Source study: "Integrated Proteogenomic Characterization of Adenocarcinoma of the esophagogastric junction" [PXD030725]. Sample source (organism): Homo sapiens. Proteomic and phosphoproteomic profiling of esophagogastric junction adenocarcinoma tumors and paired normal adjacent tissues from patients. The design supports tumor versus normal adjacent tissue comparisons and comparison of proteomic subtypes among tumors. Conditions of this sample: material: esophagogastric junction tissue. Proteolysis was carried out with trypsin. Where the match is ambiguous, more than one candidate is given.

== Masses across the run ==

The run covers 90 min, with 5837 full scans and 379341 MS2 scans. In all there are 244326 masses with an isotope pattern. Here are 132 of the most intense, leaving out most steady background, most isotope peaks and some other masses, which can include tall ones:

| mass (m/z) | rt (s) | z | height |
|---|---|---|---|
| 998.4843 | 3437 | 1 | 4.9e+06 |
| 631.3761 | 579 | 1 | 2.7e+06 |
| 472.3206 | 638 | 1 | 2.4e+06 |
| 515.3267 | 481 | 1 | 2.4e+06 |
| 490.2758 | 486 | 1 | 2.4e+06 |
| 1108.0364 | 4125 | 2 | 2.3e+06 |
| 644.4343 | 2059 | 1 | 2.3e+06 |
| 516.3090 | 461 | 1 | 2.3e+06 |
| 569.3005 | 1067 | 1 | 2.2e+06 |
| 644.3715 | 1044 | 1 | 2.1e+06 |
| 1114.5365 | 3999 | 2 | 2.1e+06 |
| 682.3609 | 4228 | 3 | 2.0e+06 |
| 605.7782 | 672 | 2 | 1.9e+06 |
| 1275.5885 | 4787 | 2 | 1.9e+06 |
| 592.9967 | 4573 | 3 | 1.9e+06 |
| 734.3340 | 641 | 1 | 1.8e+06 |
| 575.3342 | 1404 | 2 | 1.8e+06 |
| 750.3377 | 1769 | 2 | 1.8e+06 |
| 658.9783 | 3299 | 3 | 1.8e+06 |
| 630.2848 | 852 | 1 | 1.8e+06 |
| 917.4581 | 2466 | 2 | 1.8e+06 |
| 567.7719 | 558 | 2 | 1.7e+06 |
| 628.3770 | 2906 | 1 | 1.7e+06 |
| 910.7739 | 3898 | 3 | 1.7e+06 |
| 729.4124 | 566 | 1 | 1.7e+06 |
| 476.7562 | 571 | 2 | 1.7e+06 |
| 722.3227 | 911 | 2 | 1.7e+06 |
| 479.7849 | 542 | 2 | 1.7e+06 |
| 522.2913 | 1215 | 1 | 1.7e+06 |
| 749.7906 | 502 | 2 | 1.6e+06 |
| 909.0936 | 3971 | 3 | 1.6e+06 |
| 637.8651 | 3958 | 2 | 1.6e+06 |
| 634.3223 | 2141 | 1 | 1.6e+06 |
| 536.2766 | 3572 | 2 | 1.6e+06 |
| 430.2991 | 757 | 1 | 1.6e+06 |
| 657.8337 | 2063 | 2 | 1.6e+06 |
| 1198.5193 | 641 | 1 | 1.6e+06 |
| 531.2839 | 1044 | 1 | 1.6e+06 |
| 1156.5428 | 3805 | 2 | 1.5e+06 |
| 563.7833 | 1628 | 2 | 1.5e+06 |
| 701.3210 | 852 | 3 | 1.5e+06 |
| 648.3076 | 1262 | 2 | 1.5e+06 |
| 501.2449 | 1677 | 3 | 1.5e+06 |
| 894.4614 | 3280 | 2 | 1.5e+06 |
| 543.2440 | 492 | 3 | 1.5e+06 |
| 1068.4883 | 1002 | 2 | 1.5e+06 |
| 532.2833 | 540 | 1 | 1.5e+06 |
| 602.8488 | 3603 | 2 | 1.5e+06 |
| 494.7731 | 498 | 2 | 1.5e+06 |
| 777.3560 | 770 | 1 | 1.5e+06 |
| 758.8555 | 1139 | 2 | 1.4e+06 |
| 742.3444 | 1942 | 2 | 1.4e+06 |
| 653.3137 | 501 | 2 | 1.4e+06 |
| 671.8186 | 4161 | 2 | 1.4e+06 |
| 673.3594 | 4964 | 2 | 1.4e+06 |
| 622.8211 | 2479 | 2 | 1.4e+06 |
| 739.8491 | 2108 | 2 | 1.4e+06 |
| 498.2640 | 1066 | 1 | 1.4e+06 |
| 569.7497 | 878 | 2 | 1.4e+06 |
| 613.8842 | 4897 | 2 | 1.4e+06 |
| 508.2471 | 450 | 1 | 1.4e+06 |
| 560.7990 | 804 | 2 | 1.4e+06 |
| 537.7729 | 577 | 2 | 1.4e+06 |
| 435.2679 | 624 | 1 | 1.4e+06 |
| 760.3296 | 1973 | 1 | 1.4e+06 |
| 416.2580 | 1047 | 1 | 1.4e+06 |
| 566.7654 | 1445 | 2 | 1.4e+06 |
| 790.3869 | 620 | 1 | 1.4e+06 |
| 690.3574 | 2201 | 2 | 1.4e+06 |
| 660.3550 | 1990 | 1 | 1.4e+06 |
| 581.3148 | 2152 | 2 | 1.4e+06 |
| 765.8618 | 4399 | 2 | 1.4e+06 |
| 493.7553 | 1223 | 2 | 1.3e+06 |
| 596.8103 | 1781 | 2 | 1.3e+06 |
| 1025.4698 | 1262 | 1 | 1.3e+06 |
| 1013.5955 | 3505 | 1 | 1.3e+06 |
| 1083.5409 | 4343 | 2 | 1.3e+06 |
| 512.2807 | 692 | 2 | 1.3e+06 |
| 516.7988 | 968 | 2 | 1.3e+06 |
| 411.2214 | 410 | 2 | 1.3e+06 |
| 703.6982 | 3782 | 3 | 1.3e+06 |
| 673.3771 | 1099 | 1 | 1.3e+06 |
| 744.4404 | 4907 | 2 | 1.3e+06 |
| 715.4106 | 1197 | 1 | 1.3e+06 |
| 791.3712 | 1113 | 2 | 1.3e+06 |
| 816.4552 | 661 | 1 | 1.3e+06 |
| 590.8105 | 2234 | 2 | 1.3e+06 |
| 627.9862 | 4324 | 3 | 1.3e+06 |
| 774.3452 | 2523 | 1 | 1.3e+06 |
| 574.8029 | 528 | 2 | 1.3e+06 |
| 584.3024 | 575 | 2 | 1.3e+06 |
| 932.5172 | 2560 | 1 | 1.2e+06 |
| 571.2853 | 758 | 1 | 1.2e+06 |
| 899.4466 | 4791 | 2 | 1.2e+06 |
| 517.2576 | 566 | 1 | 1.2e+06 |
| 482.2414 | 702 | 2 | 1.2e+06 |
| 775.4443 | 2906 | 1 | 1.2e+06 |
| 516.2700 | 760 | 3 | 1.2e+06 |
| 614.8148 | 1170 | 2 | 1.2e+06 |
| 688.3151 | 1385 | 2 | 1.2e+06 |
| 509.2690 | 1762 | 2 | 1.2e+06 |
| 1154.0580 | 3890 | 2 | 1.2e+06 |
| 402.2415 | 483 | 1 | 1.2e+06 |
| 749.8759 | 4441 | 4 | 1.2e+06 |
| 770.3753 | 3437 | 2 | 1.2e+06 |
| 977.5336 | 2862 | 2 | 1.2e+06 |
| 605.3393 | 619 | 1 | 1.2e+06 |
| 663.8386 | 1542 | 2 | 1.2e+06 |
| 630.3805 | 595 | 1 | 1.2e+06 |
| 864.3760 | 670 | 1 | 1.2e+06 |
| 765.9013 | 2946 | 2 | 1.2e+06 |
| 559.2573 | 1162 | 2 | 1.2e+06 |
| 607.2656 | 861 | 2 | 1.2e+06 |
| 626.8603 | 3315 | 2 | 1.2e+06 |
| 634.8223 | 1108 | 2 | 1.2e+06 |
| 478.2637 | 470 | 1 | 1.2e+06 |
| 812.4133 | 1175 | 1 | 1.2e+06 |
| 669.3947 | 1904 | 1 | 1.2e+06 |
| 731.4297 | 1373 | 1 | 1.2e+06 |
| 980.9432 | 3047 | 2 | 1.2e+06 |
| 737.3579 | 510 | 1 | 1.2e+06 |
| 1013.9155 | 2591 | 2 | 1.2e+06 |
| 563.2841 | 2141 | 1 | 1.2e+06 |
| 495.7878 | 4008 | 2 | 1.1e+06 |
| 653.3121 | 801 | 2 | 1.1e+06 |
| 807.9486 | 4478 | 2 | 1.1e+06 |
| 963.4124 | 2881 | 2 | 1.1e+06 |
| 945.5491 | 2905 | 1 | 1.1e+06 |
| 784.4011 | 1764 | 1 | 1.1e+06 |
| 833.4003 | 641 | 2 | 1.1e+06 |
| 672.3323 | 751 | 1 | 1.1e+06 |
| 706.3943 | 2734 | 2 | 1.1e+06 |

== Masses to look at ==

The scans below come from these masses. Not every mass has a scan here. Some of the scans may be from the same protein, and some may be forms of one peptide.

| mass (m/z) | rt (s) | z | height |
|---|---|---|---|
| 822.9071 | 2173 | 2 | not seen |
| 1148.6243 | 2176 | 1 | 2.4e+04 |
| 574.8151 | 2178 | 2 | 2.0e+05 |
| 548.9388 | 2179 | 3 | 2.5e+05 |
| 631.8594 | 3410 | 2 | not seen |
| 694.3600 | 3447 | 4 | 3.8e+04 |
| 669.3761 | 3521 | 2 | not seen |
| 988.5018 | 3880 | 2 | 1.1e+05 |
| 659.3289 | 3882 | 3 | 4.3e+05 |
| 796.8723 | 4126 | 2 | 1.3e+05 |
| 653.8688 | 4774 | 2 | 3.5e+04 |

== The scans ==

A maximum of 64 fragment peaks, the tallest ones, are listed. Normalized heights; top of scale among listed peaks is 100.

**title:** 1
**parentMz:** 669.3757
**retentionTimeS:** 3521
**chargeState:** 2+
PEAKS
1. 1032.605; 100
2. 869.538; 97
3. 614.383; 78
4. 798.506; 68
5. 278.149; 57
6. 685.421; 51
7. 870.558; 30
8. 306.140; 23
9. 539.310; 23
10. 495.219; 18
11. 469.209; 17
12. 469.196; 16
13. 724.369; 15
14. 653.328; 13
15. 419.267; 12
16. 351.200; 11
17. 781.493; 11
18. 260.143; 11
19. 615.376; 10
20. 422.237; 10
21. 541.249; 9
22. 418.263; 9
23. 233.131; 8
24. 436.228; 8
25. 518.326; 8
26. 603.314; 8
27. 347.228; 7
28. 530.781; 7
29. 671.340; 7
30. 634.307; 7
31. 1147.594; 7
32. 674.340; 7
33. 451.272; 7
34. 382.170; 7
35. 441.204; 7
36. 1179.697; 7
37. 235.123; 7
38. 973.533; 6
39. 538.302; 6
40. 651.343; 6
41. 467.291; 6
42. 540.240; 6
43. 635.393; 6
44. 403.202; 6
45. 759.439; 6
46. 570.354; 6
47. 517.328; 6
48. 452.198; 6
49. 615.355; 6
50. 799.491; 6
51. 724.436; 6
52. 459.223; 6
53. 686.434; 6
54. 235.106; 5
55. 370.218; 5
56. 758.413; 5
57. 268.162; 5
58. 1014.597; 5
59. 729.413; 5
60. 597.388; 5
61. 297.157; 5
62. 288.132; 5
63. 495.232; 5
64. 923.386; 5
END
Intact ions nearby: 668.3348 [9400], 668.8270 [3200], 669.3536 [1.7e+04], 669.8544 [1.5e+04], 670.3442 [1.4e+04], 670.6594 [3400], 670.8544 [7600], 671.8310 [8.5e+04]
Proposed sequence: [+57.0215]-TFYALAPVATVK - leaning, 75%; else other - doubtful, 25%
From: Gastric triacylglycerol lipase (LIPF, P07098), if the peptide is right
Ion assignments: 235.11 = int. YA, 268.16 = int. APV, 278.15 = a(2), 288.13 = b(2)-H2O, 306.14 = b(2), 347.23 = y(3), 418.26 = y(4), 469.21 = b(3), 517.33 = y(5), 540.24 = b(4), 614.38 = y(6), 653.33 = b(5), 685.42 = y(7), 724.37 = b(6), 781.49 = y(8)-NH3, 798.51 = y(8), 869.54 = y(9), 973.53 = b(9)-H2O, 1014.60 = y(10)-H2O, 1032.61 = y(10), 1179.70 = y(11)

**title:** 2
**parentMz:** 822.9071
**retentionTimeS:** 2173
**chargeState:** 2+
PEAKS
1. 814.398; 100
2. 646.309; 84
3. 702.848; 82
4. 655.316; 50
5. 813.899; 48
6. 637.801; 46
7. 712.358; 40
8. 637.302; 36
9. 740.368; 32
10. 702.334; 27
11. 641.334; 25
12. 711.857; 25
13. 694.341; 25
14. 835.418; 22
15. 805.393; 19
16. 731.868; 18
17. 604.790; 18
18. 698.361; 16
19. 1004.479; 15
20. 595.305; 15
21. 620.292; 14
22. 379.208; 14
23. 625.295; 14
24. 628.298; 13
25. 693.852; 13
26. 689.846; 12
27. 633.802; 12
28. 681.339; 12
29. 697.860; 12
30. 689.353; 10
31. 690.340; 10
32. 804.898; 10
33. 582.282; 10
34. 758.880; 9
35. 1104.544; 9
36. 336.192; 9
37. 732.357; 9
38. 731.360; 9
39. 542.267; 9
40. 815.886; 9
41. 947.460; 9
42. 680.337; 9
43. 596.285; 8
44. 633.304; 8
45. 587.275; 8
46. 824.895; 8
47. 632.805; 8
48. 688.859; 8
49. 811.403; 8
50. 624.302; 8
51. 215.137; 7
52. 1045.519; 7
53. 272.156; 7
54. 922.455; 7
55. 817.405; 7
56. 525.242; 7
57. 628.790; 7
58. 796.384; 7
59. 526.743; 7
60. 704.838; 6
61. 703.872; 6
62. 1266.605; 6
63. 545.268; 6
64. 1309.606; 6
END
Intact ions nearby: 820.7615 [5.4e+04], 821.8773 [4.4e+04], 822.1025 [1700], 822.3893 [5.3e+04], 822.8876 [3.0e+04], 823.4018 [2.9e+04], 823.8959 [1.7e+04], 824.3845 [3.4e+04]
Proposed sequence: QLHYVGHSQGTTIGF - confident, 99%
From: Gastric triacylglycerol lipase (LIPF, P07098)
Ion assignments: 215.14 = int. TI, 336.19 = y(3), 379.21 = b(3), 525.24 = b(4)-NH3, 542.27 = b(4), 545.27 = b(10)-H2O²⁺, 595.31 = y(6), 596.29 = b(11)-NH3²⁺, 604.79 = b(11)²⁺, 624.30 = b(5)-NH3, 625.30 = y(12)-NH3²⁺, 633.80 = y(12)²⁺, 641.33 = b(5), 646.31 = b(12)-H2O²⁺, 655.32 = b(12)²⁺, 681.34 = b(6)-NH3, 698.36 = b(6), 702.33 = y(13)²⁺, 702.85 = b(13)-H2O²⁺, 711.86 = b(13)²⁺, 712.36 = b(13)²⁺ iso1, 731.36 = b(14)-H2O²⁺, 731.87 = b(14)-NH3²⁺, 740.37 = b(14)²⁺, 758.88 = y(14)²⁺, 813.90 = p-H2O²⁺, 814.40 = p-NH3²⁺, 817.41 = b(7)-H2O, 835.42 = b(7), 922.46 = b(8), 947.46 = y(9), 1004.48 = y(10), 1266.61 = y(12), 1309.61 = b(12)

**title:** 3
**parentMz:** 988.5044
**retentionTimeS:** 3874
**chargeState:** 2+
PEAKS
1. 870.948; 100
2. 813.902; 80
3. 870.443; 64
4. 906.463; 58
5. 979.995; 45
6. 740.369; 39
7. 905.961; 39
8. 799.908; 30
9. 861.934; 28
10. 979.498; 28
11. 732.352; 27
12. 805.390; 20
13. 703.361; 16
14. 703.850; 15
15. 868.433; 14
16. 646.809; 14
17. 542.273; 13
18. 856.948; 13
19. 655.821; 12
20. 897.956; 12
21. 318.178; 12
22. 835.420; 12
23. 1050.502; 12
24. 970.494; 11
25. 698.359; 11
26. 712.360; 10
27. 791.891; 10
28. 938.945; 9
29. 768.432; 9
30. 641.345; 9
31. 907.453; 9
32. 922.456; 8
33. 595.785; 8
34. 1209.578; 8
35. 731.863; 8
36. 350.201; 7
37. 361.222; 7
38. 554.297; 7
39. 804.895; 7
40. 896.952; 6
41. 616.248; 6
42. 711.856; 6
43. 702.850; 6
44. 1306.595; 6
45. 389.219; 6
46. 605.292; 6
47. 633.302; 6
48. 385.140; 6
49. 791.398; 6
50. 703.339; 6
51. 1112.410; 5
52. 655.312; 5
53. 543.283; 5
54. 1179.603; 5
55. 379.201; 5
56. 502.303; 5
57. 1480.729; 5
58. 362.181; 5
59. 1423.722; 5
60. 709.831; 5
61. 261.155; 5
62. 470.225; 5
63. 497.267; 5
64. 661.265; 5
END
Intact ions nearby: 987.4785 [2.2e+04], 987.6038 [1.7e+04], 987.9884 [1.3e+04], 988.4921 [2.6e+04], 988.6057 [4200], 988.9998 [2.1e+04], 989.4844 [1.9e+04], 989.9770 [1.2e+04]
Compared with scan 2, this peptide measures about 331.19 Da heavier. Shared peaks include that scan's b(4), b(5), b(6), b(7), b(8), b(12)²⁺, b(13)²⁺ and b(14)²⁺.
Proposed sequence: QLHYVGHSQGTTIGFIAF - confident, 99%
From: Gastric triacylglycerol lipase (LIPF, P07098)
Ion assignments: 318.18 = int. IGF, 350.20 = y(3), 362.18 = b(3)-NH3, 379.20 = b(3), 389.22 = int. GFIA, 497.27 = y(4), 542.27 = b(4), 554.30 = y(5), 595.79 = b(11)-H2O²⁺, 641.35 = b(5), 646.81 = b(12)-NH3²⁺, 655.31 = b(12)²⁺, 698.36 = b(6), 702.85 = b(13)-H2O²⁺, 703.34 = b(13)-NH3²⁺, 711.86 = b(13)²⁺, 712.36 = b(13)²⁺ iso1, 731.86 = b(14)-NH3²⁺, 740.37 = b(14)²⁺, 768.43 = y(7), 804.90 = b(15)-H2O²⁺, 805.39 = b(15)-NH3²⁺, 813.90 = b(15)²⁺, 835.42 = b(7), 861.93 = b(16)-NH3²⁺, 870.44 = b(16)²⁺, 870.95 = b(16)²⁺ iso1, 896.95 = b(17)-H2O²⁺, 905.96 = b(17)²⁺, 906.46 = b(17)²⁺ iso1, 922.46 = b(8), 979.50 = p-H2O²⁺, 980.00 = p-NH3²⁺, 1050.50 = b(9)

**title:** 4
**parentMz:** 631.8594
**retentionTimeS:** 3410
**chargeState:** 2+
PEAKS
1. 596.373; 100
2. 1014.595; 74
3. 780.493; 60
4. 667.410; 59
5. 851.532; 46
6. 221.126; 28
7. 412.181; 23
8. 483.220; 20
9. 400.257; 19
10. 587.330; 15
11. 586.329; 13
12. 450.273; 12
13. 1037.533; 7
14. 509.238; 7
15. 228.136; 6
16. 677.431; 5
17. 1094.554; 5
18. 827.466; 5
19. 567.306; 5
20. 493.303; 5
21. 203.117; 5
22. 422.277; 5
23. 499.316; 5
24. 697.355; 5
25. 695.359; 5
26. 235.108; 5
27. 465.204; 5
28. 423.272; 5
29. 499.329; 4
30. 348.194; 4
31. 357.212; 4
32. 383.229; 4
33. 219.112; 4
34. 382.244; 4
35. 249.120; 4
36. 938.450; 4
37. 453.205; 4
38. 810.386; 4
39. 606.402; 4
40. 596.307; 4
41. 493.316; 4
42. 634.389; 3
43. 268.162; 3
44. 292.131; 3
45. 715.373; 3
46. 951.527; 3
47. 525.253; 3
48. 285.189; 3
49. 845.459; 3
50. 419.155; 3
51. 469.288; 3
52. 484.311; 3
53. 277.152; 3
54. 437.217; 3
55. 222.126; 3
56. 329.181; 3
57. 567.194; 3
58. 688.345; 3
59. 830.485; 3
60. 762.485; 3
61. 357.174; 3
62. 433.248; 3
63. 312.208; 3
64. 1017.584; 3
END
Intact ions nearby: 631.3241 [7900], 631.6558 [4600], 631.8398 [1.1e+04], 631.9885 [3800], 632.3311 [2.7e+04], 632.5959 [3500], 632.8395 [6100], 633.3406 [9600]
Proposed sequence: TFYALAPVAT[-18.0106]VK - fairly confident, 85%; else other - doubtful, 15%
From: Gastric triacylglycerol lipase (LIPF, P07098)
Ion assignments: 221.13 = a(2), 235.11 = int. YA, 249.12 = b(2), 268.16 = int. APV, 382.24 = y(4)-H2O, 383.23 = y(4)-NH3, 400.26 = y(4), 412.18 = b(3), 465.20 = b(4)-H2O, 483.22 = b(4), 499.33 = y(5), 596.31 = b(5), 596.37 = y(6), 667.41 = y(7), 762.49 = y(8)-H2O, 780.49 = y(8), 845.46 = b(8)-H2O, 851.53 = y(9), 1014.60 = y(10)

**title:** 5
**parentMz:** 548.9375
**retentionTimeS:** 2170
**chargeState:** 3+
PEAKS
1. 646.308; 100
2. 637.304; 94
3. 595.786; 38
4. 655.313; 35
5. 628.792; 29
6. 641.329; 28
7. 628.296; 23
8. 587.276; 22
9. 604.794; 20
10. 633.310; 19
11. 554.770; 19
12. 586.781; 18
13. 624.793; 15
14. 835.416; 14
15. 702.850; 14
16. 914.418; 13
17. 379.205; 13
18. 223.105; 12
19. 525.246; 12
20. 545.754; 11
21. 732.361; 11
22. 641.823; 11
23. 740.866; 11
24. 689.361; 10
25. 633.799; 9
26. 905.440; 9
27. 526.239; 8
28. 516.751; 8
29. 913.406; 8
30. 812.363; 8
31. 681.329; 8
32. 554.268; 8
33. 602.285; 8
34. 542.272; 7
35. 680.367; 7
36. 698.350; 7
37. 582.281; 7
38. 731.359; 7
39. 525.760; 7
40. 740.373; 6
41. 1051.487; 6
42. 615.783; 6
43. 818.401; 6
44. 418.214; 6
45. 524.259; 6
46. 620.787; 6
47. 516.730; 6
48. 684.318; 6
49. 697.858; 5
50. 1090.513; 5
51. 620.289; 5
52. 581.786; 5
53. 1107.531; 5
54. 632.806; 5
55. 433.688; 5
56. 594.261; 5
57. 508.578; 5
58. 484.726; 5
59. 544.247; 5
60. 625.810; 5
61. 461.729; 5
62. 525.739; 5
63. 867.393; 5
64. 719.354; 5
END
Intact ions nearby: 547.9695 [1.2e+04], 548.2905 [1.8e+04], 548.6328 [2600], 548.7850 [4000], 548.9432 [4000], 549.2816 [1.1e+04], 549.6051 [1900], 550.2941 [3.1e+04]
Same neutral mass as scan 2, in a different charge state and at about the same time. The peaks in common include scan 2's b(4), b(5), b(6), b(7), b(11)²⁺, b(12)²⁺, b(14)²⁺ and y(12)²⁺.
Proposed sequence: QLHYVGHSQGTTIGF - confident, 99%
From: Gastric triacylglycerol lipase (LIPF, P07098)
Ion assignments: 223.11 = y(2), 379.21 = b(3), 418.21 = b(7)²⁺, 461.73 = b(8)²⁺, 516.75 = b(9)-H2O²⁺, 524.26 = b(4)-H2O, 525.25 = b(4)-NH3, 525.76 = b(9)²⁺, 542.27 = b(4), 545.75 = b(10)-NH3²⁺, 554.27 = b(10)²⁺, 595.79 = b(11)-H2O²⁺, 604.79 = b(11)²⁺, 624.79 = y(12)-H2O²⁺, 633.80 = y(12)²⁺, 641.33 = b(5), 646.31 = b(12)-H2O²⁺, 655.31 = b(12)²⁺, 681.33 = b(6)-NH3, 698.35 = b(6), 702.85 = b(13)-H2O²⁺, 731.36 = b(14)-H2O²⁺, 740.37 = b(14)²⁺, 818.40 = b(7)-NH3, 835.42 = b(7), 905.44 = b(8)-NH3, 1090.51 = b(10)-NH3, 1107.53 = b(10)

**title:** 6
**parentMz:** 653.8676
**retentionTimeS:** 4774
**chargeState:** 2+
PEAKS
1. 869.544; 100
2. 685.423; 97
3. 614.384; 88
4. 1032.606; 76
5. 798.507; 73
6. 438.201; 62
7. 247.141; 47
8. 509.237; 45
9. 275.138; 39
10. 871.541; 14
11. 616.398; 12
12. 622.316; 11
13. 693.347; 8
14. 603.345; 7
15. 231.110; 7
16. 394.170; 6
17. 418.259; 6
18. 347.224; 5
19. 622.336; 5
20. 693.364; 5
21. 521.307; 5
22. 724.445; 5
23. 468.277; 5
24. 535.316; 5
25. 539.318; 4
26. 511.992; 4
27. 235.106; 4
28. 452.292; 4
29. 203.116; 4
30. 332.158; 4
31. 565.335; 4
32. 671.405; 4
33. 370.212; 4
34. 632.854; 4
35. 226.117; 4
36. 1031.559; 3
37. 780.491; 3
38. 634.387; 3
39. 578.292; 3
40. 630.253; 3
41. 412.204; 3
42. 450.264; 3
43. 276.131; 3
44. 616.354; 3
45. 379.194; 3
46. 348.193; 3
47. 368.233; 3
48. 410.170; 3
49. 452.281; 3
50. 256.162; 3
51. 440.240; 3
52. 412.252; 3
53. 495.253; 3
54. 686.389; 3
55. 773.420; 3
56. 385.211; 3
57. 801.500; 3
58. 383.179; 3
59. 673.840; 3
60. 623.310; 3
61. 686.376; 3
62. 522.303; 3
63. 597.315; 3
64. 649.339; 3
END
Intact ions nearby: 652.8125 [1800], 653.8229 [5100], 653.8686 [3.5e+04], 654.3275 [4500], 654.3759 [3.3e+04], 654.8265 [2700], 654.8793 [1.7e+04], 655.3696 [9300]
Proposed sequence: [+26.0157]-TFYALAPVATVK - leaning, 80%; else other - doubtful, 20%
From: Gastric triacylglycerol lipase (LIPF, P07098), if the peptide is right
Ion assignments: 235.11 = int. YA, 247.14 = a(2), 256.16 = int. ALA, 275.14 = b(2), 347.22 = y(3), 348.19 = int. YAL, 418.26 = y(4), 438.20 = b(3), 468.28 = int. PVATV, 509.24 = b(4), 614.38 = y(6), 622.32 = b(5), 685.42 = y(7), 693.36 = b(6), 780.49 = y(8)-H2O, 798.51 = y(8), 869.54 = y(9), 1032.61 = y(10)

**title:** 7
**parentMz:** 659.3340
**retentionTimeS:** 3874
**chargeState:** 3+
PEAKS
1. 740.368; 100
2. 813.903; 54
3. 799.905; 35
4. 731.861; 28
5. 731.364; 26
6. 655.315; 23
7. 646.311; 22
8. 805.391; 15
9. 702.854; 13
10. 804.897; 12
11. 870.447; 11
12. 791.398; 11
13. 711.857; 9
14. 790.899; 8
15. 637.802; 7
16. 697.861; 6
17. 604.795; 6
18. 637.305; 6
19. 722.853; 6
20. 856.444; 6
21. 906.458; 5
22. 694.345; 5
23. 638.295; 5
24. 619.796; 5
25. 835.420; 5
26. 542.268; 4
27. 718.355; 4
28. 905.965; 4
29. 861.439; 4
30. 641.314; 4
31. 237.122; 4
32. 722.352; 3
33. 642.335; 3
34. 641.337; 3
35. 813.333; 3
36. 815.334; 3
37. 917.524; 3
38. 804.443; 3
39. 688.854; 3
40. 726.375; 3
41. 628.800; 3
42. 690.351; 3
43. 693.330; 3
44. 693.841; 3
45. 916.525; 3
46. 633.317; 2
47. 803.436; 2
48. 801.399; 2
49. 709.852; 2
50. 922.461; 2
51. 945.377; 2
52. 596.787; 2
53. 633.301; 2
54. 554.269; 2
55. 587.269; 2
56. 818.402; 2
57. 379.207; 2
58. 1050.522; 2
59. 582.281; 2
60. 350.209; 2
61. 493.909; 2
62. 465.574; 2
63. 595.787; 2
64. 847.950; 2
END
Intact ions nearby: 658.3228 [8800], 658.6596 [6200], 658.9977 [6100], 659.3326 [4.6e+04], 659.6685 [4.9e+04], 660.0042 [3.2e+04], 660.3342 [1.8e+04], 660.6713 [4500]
The same neutral mass as scan 3, at another charge and at about the same time. Shared peaks include scan 3's b(8), b(12)²⁺, b(13)²⁺, b(14)²⁺, b(15)²⁺, b(16)²⁺, b(17)²⁺ and y(3).
Proposed sequence: QLHYVGHSQGTTIGFIAF - confident, 99%
From: Gastric triacylglycerol lipase (LIPF, P07098)
Ion assignments: 237.12 = y(2), 350.21 = y(3), 379.21 = b(3), 542.27 = b(4), 554.27 = b(10)²⁺, 595.79 = b(11)-H2O²⁺, 604.80 = b(11)²⁺, 641.34 = b(5), 646.31 = b(12)-H2O²⁺, 655.32 = b(12)²⁺, 702.85 = b(13)-H2O²⁺, 711.86 = b(13)²⁺, 731.36 = b(14)-H2O²⁺, 731.86 = b(14)-NH3²⁺, 740.37 = b(14)²⁺, 804.90 = b(15)-H2O²⁺, 805.39 = b(15)-NH3²⁺, 813.90 = b(15)²⁺, 818.40 = b(7)-NH3, 835.42 = b(7), 861.44 = b(16)-H2O²⁺, 870.45 = b(16)²⁺, 905.97 = b(17)²⁺, 906.46 = b(17)²⁺ iso1, 922.46 = b(8)

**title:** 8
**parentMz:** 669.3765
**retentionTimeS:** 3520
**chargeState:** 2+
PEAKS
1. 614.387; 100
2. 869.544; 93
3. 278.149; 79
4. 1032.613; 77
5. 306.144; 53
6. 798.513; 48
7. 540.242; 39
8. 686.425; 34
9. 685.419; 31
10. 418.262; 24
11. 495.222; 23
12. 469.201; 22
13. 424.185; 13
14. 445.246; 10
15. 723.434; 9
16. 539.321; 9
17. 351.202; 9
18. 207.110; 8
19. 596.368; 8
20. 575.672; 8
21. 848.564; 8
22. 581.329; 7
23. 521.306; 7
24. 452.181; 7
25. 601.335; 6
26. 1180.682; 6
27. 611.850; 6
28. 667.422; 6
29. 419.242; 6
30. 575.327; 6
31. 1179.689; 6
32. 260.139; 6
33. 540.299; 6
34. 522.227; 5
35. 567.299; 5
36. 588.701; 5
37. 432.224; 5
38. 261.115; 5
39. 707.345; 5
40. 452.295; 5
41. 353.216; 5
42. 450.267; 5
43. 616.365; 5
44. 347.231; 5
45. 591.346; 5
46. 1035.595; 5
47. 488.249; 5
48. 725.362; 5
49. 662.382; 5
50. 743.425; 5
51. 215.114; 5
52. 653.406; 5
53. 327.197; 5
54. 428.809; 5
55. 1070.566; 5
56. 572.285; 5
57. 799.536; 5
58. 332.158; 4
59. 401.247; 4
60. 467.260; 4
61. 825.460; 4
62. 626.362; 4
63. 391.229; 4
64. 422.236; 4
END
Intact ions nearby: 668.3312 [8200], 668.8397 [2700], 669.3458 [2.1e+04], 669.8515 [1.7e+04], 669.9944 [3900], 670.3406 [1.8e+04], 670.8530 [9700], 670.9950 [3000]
Proposed sequence: [+57.0215]-TFYALAPVATVK - fairly confident, 85%; else other - doubtful, 15%
From: Gastric triacylglycerol lipase (LIPF, P07098)
Ion assignments: 278.15 = a(2), 306.14 = b(2), 347.23 = y(3), 353.22 = int. ALAP, 401.25 = y(4)-NH3, 418.26 = y(4), 469.20 = b(3), 522.23 = b(4)-H2O, 540.24 = b(4), 581.33 = y(11)-H2O²⁺, 596.37 = y(6)-H2O, 614.39 = y(6), 667.42 = y(7)-H2O, 685.42 = y(7), 798.51 = y(8), 869.54 = y(9), 1032.61 = y(10), 1179.69 = y(11)

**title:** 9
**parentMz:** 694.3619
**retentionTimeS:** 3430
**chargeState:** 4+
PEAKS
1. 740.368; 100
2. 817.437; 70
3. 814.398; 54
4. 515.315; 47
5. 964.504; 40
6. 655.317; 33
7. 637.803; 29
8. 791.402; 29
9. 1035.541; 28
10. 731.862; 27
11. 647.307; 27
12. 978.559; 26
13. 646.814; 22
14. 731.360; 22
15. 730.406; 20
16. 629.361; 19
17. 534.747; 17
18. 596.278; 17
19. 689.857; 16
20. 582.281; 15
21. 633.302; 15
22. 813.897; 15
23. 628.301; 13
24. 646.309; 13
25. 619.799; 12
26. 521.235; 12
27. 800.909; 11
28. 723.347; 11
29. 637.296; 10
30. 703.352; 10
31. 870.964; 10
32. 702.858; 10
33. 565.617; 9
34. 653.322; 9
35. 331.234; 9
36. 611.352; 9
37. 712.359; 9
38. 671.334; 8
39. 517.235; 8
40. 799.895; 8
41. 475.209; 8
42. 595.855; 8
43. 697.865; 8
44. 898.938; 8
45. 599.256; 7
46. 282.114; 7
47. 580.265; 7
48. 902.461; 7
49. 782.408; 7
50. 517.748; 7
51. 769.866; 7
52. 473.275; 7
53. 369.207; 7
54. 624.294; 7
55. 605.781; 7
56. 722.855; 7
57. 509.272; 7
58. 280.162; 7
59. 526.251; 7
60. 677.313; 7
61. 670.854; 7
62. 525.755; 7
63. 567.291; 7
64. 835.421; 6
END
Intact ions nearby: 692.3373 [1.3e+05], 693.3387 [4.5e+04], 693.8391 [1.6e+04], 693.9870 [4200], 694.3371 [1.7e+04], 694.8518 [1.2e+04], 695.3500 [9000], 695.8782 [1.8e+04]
Relative to scan 3, the neutral mass is about 798.42 Da heavier. Shared peaks include scan 3's b(7), b(12)²⁺, b(14)²⁺ and b(15)²⁺.
Proposed sequence: QLHYVGHSQGTTIGFIAFSTNPSLAK - fairly confident, 90%
From: Gastric triacylglycerol lipase (LIPF, P07098)
Ion assignments: 331.23 = y(3), 509.27 = y(10)-H2O²⁺, 515.32 = y(5), 525.76 = b(9)²⁺, 596.28 = b(11)-NH3²⁺, 611.35 = y(6)-H2O, 629.36 = y(6), 646.31 = b(12)-H2O²⁺, 655.32 = b(12)²⁺, 689.86 = p-H2O⁴⁺, 702.86 = b(13)-H2O²⁺, 703.35 = b(13)-NH3²⁺, 730.41 = y(7), 731.36 = b(14)-H2O²⁺, 731.86 = b(14)-NH3²⁺, 740.37 = b(14)²⁺, 813.90 = b(15)²⁺, 817.44 = y(8), 835.42 = b(7), 964.50 = y(9), 1035.54 = y(10)

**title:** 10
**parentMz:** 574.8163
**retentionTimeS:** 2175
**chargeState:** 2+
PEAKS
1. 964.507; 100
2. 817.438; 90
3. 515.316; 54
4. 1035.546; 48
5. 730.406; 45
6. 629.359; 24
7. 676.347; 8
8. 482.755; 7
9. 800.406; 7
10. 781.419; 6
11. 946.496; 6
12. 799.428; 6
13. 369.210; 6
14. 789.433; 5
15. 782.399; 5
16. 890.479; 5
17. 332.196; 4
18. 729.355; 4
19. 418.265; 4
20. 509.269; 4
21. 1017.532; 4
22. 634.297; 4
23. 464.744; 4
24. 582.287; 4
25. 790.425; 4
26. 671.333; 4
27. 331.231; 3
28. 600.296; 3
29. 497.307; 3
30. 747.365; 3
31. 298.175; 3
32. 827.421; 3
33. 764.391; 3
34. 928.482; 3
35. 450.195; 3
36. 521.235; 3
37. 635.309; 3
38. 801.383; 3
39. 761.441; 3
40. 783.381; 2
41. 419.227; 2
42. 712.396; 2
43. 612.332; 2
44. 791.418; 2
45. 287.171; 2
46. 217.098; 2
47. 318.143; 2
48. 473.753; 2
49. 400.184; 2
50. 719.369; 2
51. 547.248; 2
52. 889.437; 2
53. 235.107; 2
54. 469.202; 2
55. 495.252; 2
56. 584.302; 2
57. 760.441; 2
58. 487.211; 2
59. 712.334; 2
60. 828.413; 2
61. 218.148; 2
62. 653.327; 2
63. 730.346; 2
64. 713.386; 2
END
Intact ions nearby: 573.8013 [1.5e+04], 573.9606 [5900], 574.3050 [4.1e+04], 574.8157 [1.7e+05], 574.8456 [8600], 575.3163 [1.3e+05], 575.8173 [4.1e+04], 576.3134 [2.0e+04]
Against scan 9, the neutral mass is about 1625.80 Da lighter. Recurring here: that scan's y(3), y(5), y(6), y(7), y(8), y(9) and y(10).
Proposed sequence: IAFSTNPSLAK - confident, 99%
From: Gastric triacylglycerol lipase (LIPF, P07098)
Ion assignments: 217.10 = int. FS-H2O, 218.15 = y(2), 235.11 = int. FS, 298.18 = int. PSL, 331.23 = y(3), 332.20 = b(3), 369.21 = int. PSLA, 400.18 = int. STNP, 418.27 = y(4), 419.23 = b(4), 450.20 = int. FSTN, 473.75 = y(9)-H2O²⁺, 482.76 = y(9)²⁺, 497.31 = y(5)-H2O, 509.27 = y(10)-H2O²⁺, 515.32 = y(5), 612.33 = y(6)-NH3, 629.36 = y(6), 712.40 = y(7)-H2O, 713.39 = y(7)-NH3, 730.41 = y(7), 799.43 = y(8)-H2O, 801.38 = b(8)-NH3, 817.44 = y(8), 946.50 = y(9)-H2O, 964.51 = y(9), 1017.53 = y(10)-H2O, 1035.55 = y(10)

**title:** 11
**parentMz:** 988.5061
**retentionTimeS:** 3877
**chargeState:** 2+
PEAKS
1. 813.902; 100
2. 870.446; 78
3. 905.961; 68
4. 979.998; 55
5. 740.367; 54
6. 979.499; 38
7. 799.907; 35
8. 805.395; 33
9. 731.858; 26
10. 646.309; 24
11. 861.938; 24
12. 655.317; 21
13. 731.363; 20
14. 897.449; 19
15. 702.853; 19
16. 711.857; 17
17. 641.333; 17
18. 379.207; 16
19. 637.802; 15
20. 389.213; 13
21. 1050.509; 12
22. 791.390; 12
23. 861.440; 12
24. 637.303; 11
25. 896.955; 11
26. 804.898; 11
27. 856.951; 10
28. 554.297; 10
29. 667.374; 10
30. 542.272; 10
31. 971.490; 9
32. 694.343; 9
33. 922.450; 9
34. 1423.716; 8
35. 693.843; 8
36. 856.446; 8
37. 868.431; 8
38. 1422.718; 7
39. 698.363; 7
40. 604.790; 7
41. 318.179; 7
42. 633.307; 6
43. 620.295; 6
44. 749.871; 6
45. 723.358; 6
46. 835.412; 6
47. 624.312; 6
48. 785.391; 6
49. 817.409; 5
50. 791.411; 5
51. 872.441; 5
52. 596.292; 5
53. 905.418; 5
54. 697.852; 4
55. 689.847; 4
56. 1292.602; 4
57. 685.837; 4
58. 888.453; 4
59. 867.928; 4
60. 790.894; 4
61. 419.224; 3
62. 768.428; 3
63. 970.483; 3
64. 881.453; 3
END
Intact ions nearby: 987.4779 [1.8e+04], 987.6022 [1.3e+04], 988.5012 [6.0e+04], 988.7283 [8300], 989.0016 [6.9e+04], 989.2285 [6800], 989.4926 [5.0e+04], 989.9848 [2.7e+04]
The same precursor as scan 3 and at about the same time. Shared peaks include scan 3's b(12)²⁺, b(13)²⁺, b(14)²⁺, b(15)²⁺, b(16)²⁺, b(17)²⁺, y(5) and y(7).
Proposed sequence: QLHYVGHSQGTTIGFIAF - confident, 99%
From: Gastric triacylglycerol lipase (LIPF, P07098)
Ion assignments: 318.18 = int. IGF, 379.21 = b(3), 419.22 = int. TIGF, 542.27 = b(4), 554.30 = y(5), 604.79 = b(11)²⁺, 624.31 = b(5)-NH3, 641.33 = b(5), 646.31 = b(12)-H2O²⁺, 655.32 = b(12)²⁺, 667.37 = y(6), 698.36 = b(6), 702.85 = b(13)-H2O²⁺, 711.86 = b(13)²⁺, 731.36 = b(14)-H2O²⁺, 731.86 = b(14)-NH3²⁺, 740.37 = b(14)²⁺, 768.43 = y(7), 790.89 = y(15)-NH3²⁺, 804.90 = b(15)-H2O²⁺, 805.40 = b(15)-NH3²⁺, 813.90 = b(15)²⁺, 817.41 = b(7)-H2O, 835.41 = b(7), 861.44 = b(16)-H2O²⁺, 861.94 = b(16)-NH3²⁺, 867.93 = y(16)²⁺, 870.45 = b(16)²⁺, 896.96 = b(17)-H2O²⁺, 897.45 = b(17)-NH3²⁺, 905.42 = b(8)-NH3, 905.96 = b(17)²⁺, 922.45 = b(8), 979.50 = p-H2O²⁺, 980.00 = p-NH3²⁺, 1050.51 = b(9), 1292.60 = b(12)-NH3, 1422.72 = b(13), 1423.72 = b(13) iso1

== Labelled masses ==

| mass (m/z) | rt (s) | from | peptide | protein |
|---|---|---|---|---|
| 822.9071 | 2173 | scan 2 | QLHYVGHSQGTTIGF | LIPF |
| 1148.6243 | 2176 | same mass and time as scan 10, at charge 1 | IAFSTNPSLAK | LIPF |
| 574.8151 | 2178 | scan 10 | IAFSTNPSLAK | LIPF |
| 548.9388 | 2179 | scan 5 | QLHYVGHSQGTTIGF | LIPF |
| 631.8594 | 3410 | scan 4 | TFYALAPVAT[-18.0106]VK | LIPF |
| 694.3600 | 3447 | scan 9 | QLHYVGHSQGTTIGFIAFSTNPSLAK | LIPF |
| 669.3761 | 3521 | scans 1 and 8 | [+57.0215]-TFYALAPVATVK | LIPF |
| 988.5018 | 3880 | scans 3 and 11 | QLHYVGHSQGTTIGFIAF | LIPF |
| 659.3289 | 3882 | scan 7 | QLHYVGHSQGTTIGFIAF | LIPF |
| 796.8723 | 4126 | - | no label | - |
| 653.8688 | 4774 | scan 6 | [+26.0157]-TFYALAPVATVK (uncertain) | LIPF, if the peptide is right |

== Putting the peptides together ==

- Scans 2, 3, 4, 5, 7, 8, 9, 10 and 11: 5 peptides of Gastric triacylglycerol lipase (LIPF, P07098). These scans cover residues 165-190 and 194-205 of its 398 residues. Scans 1 and 6 may belong here too.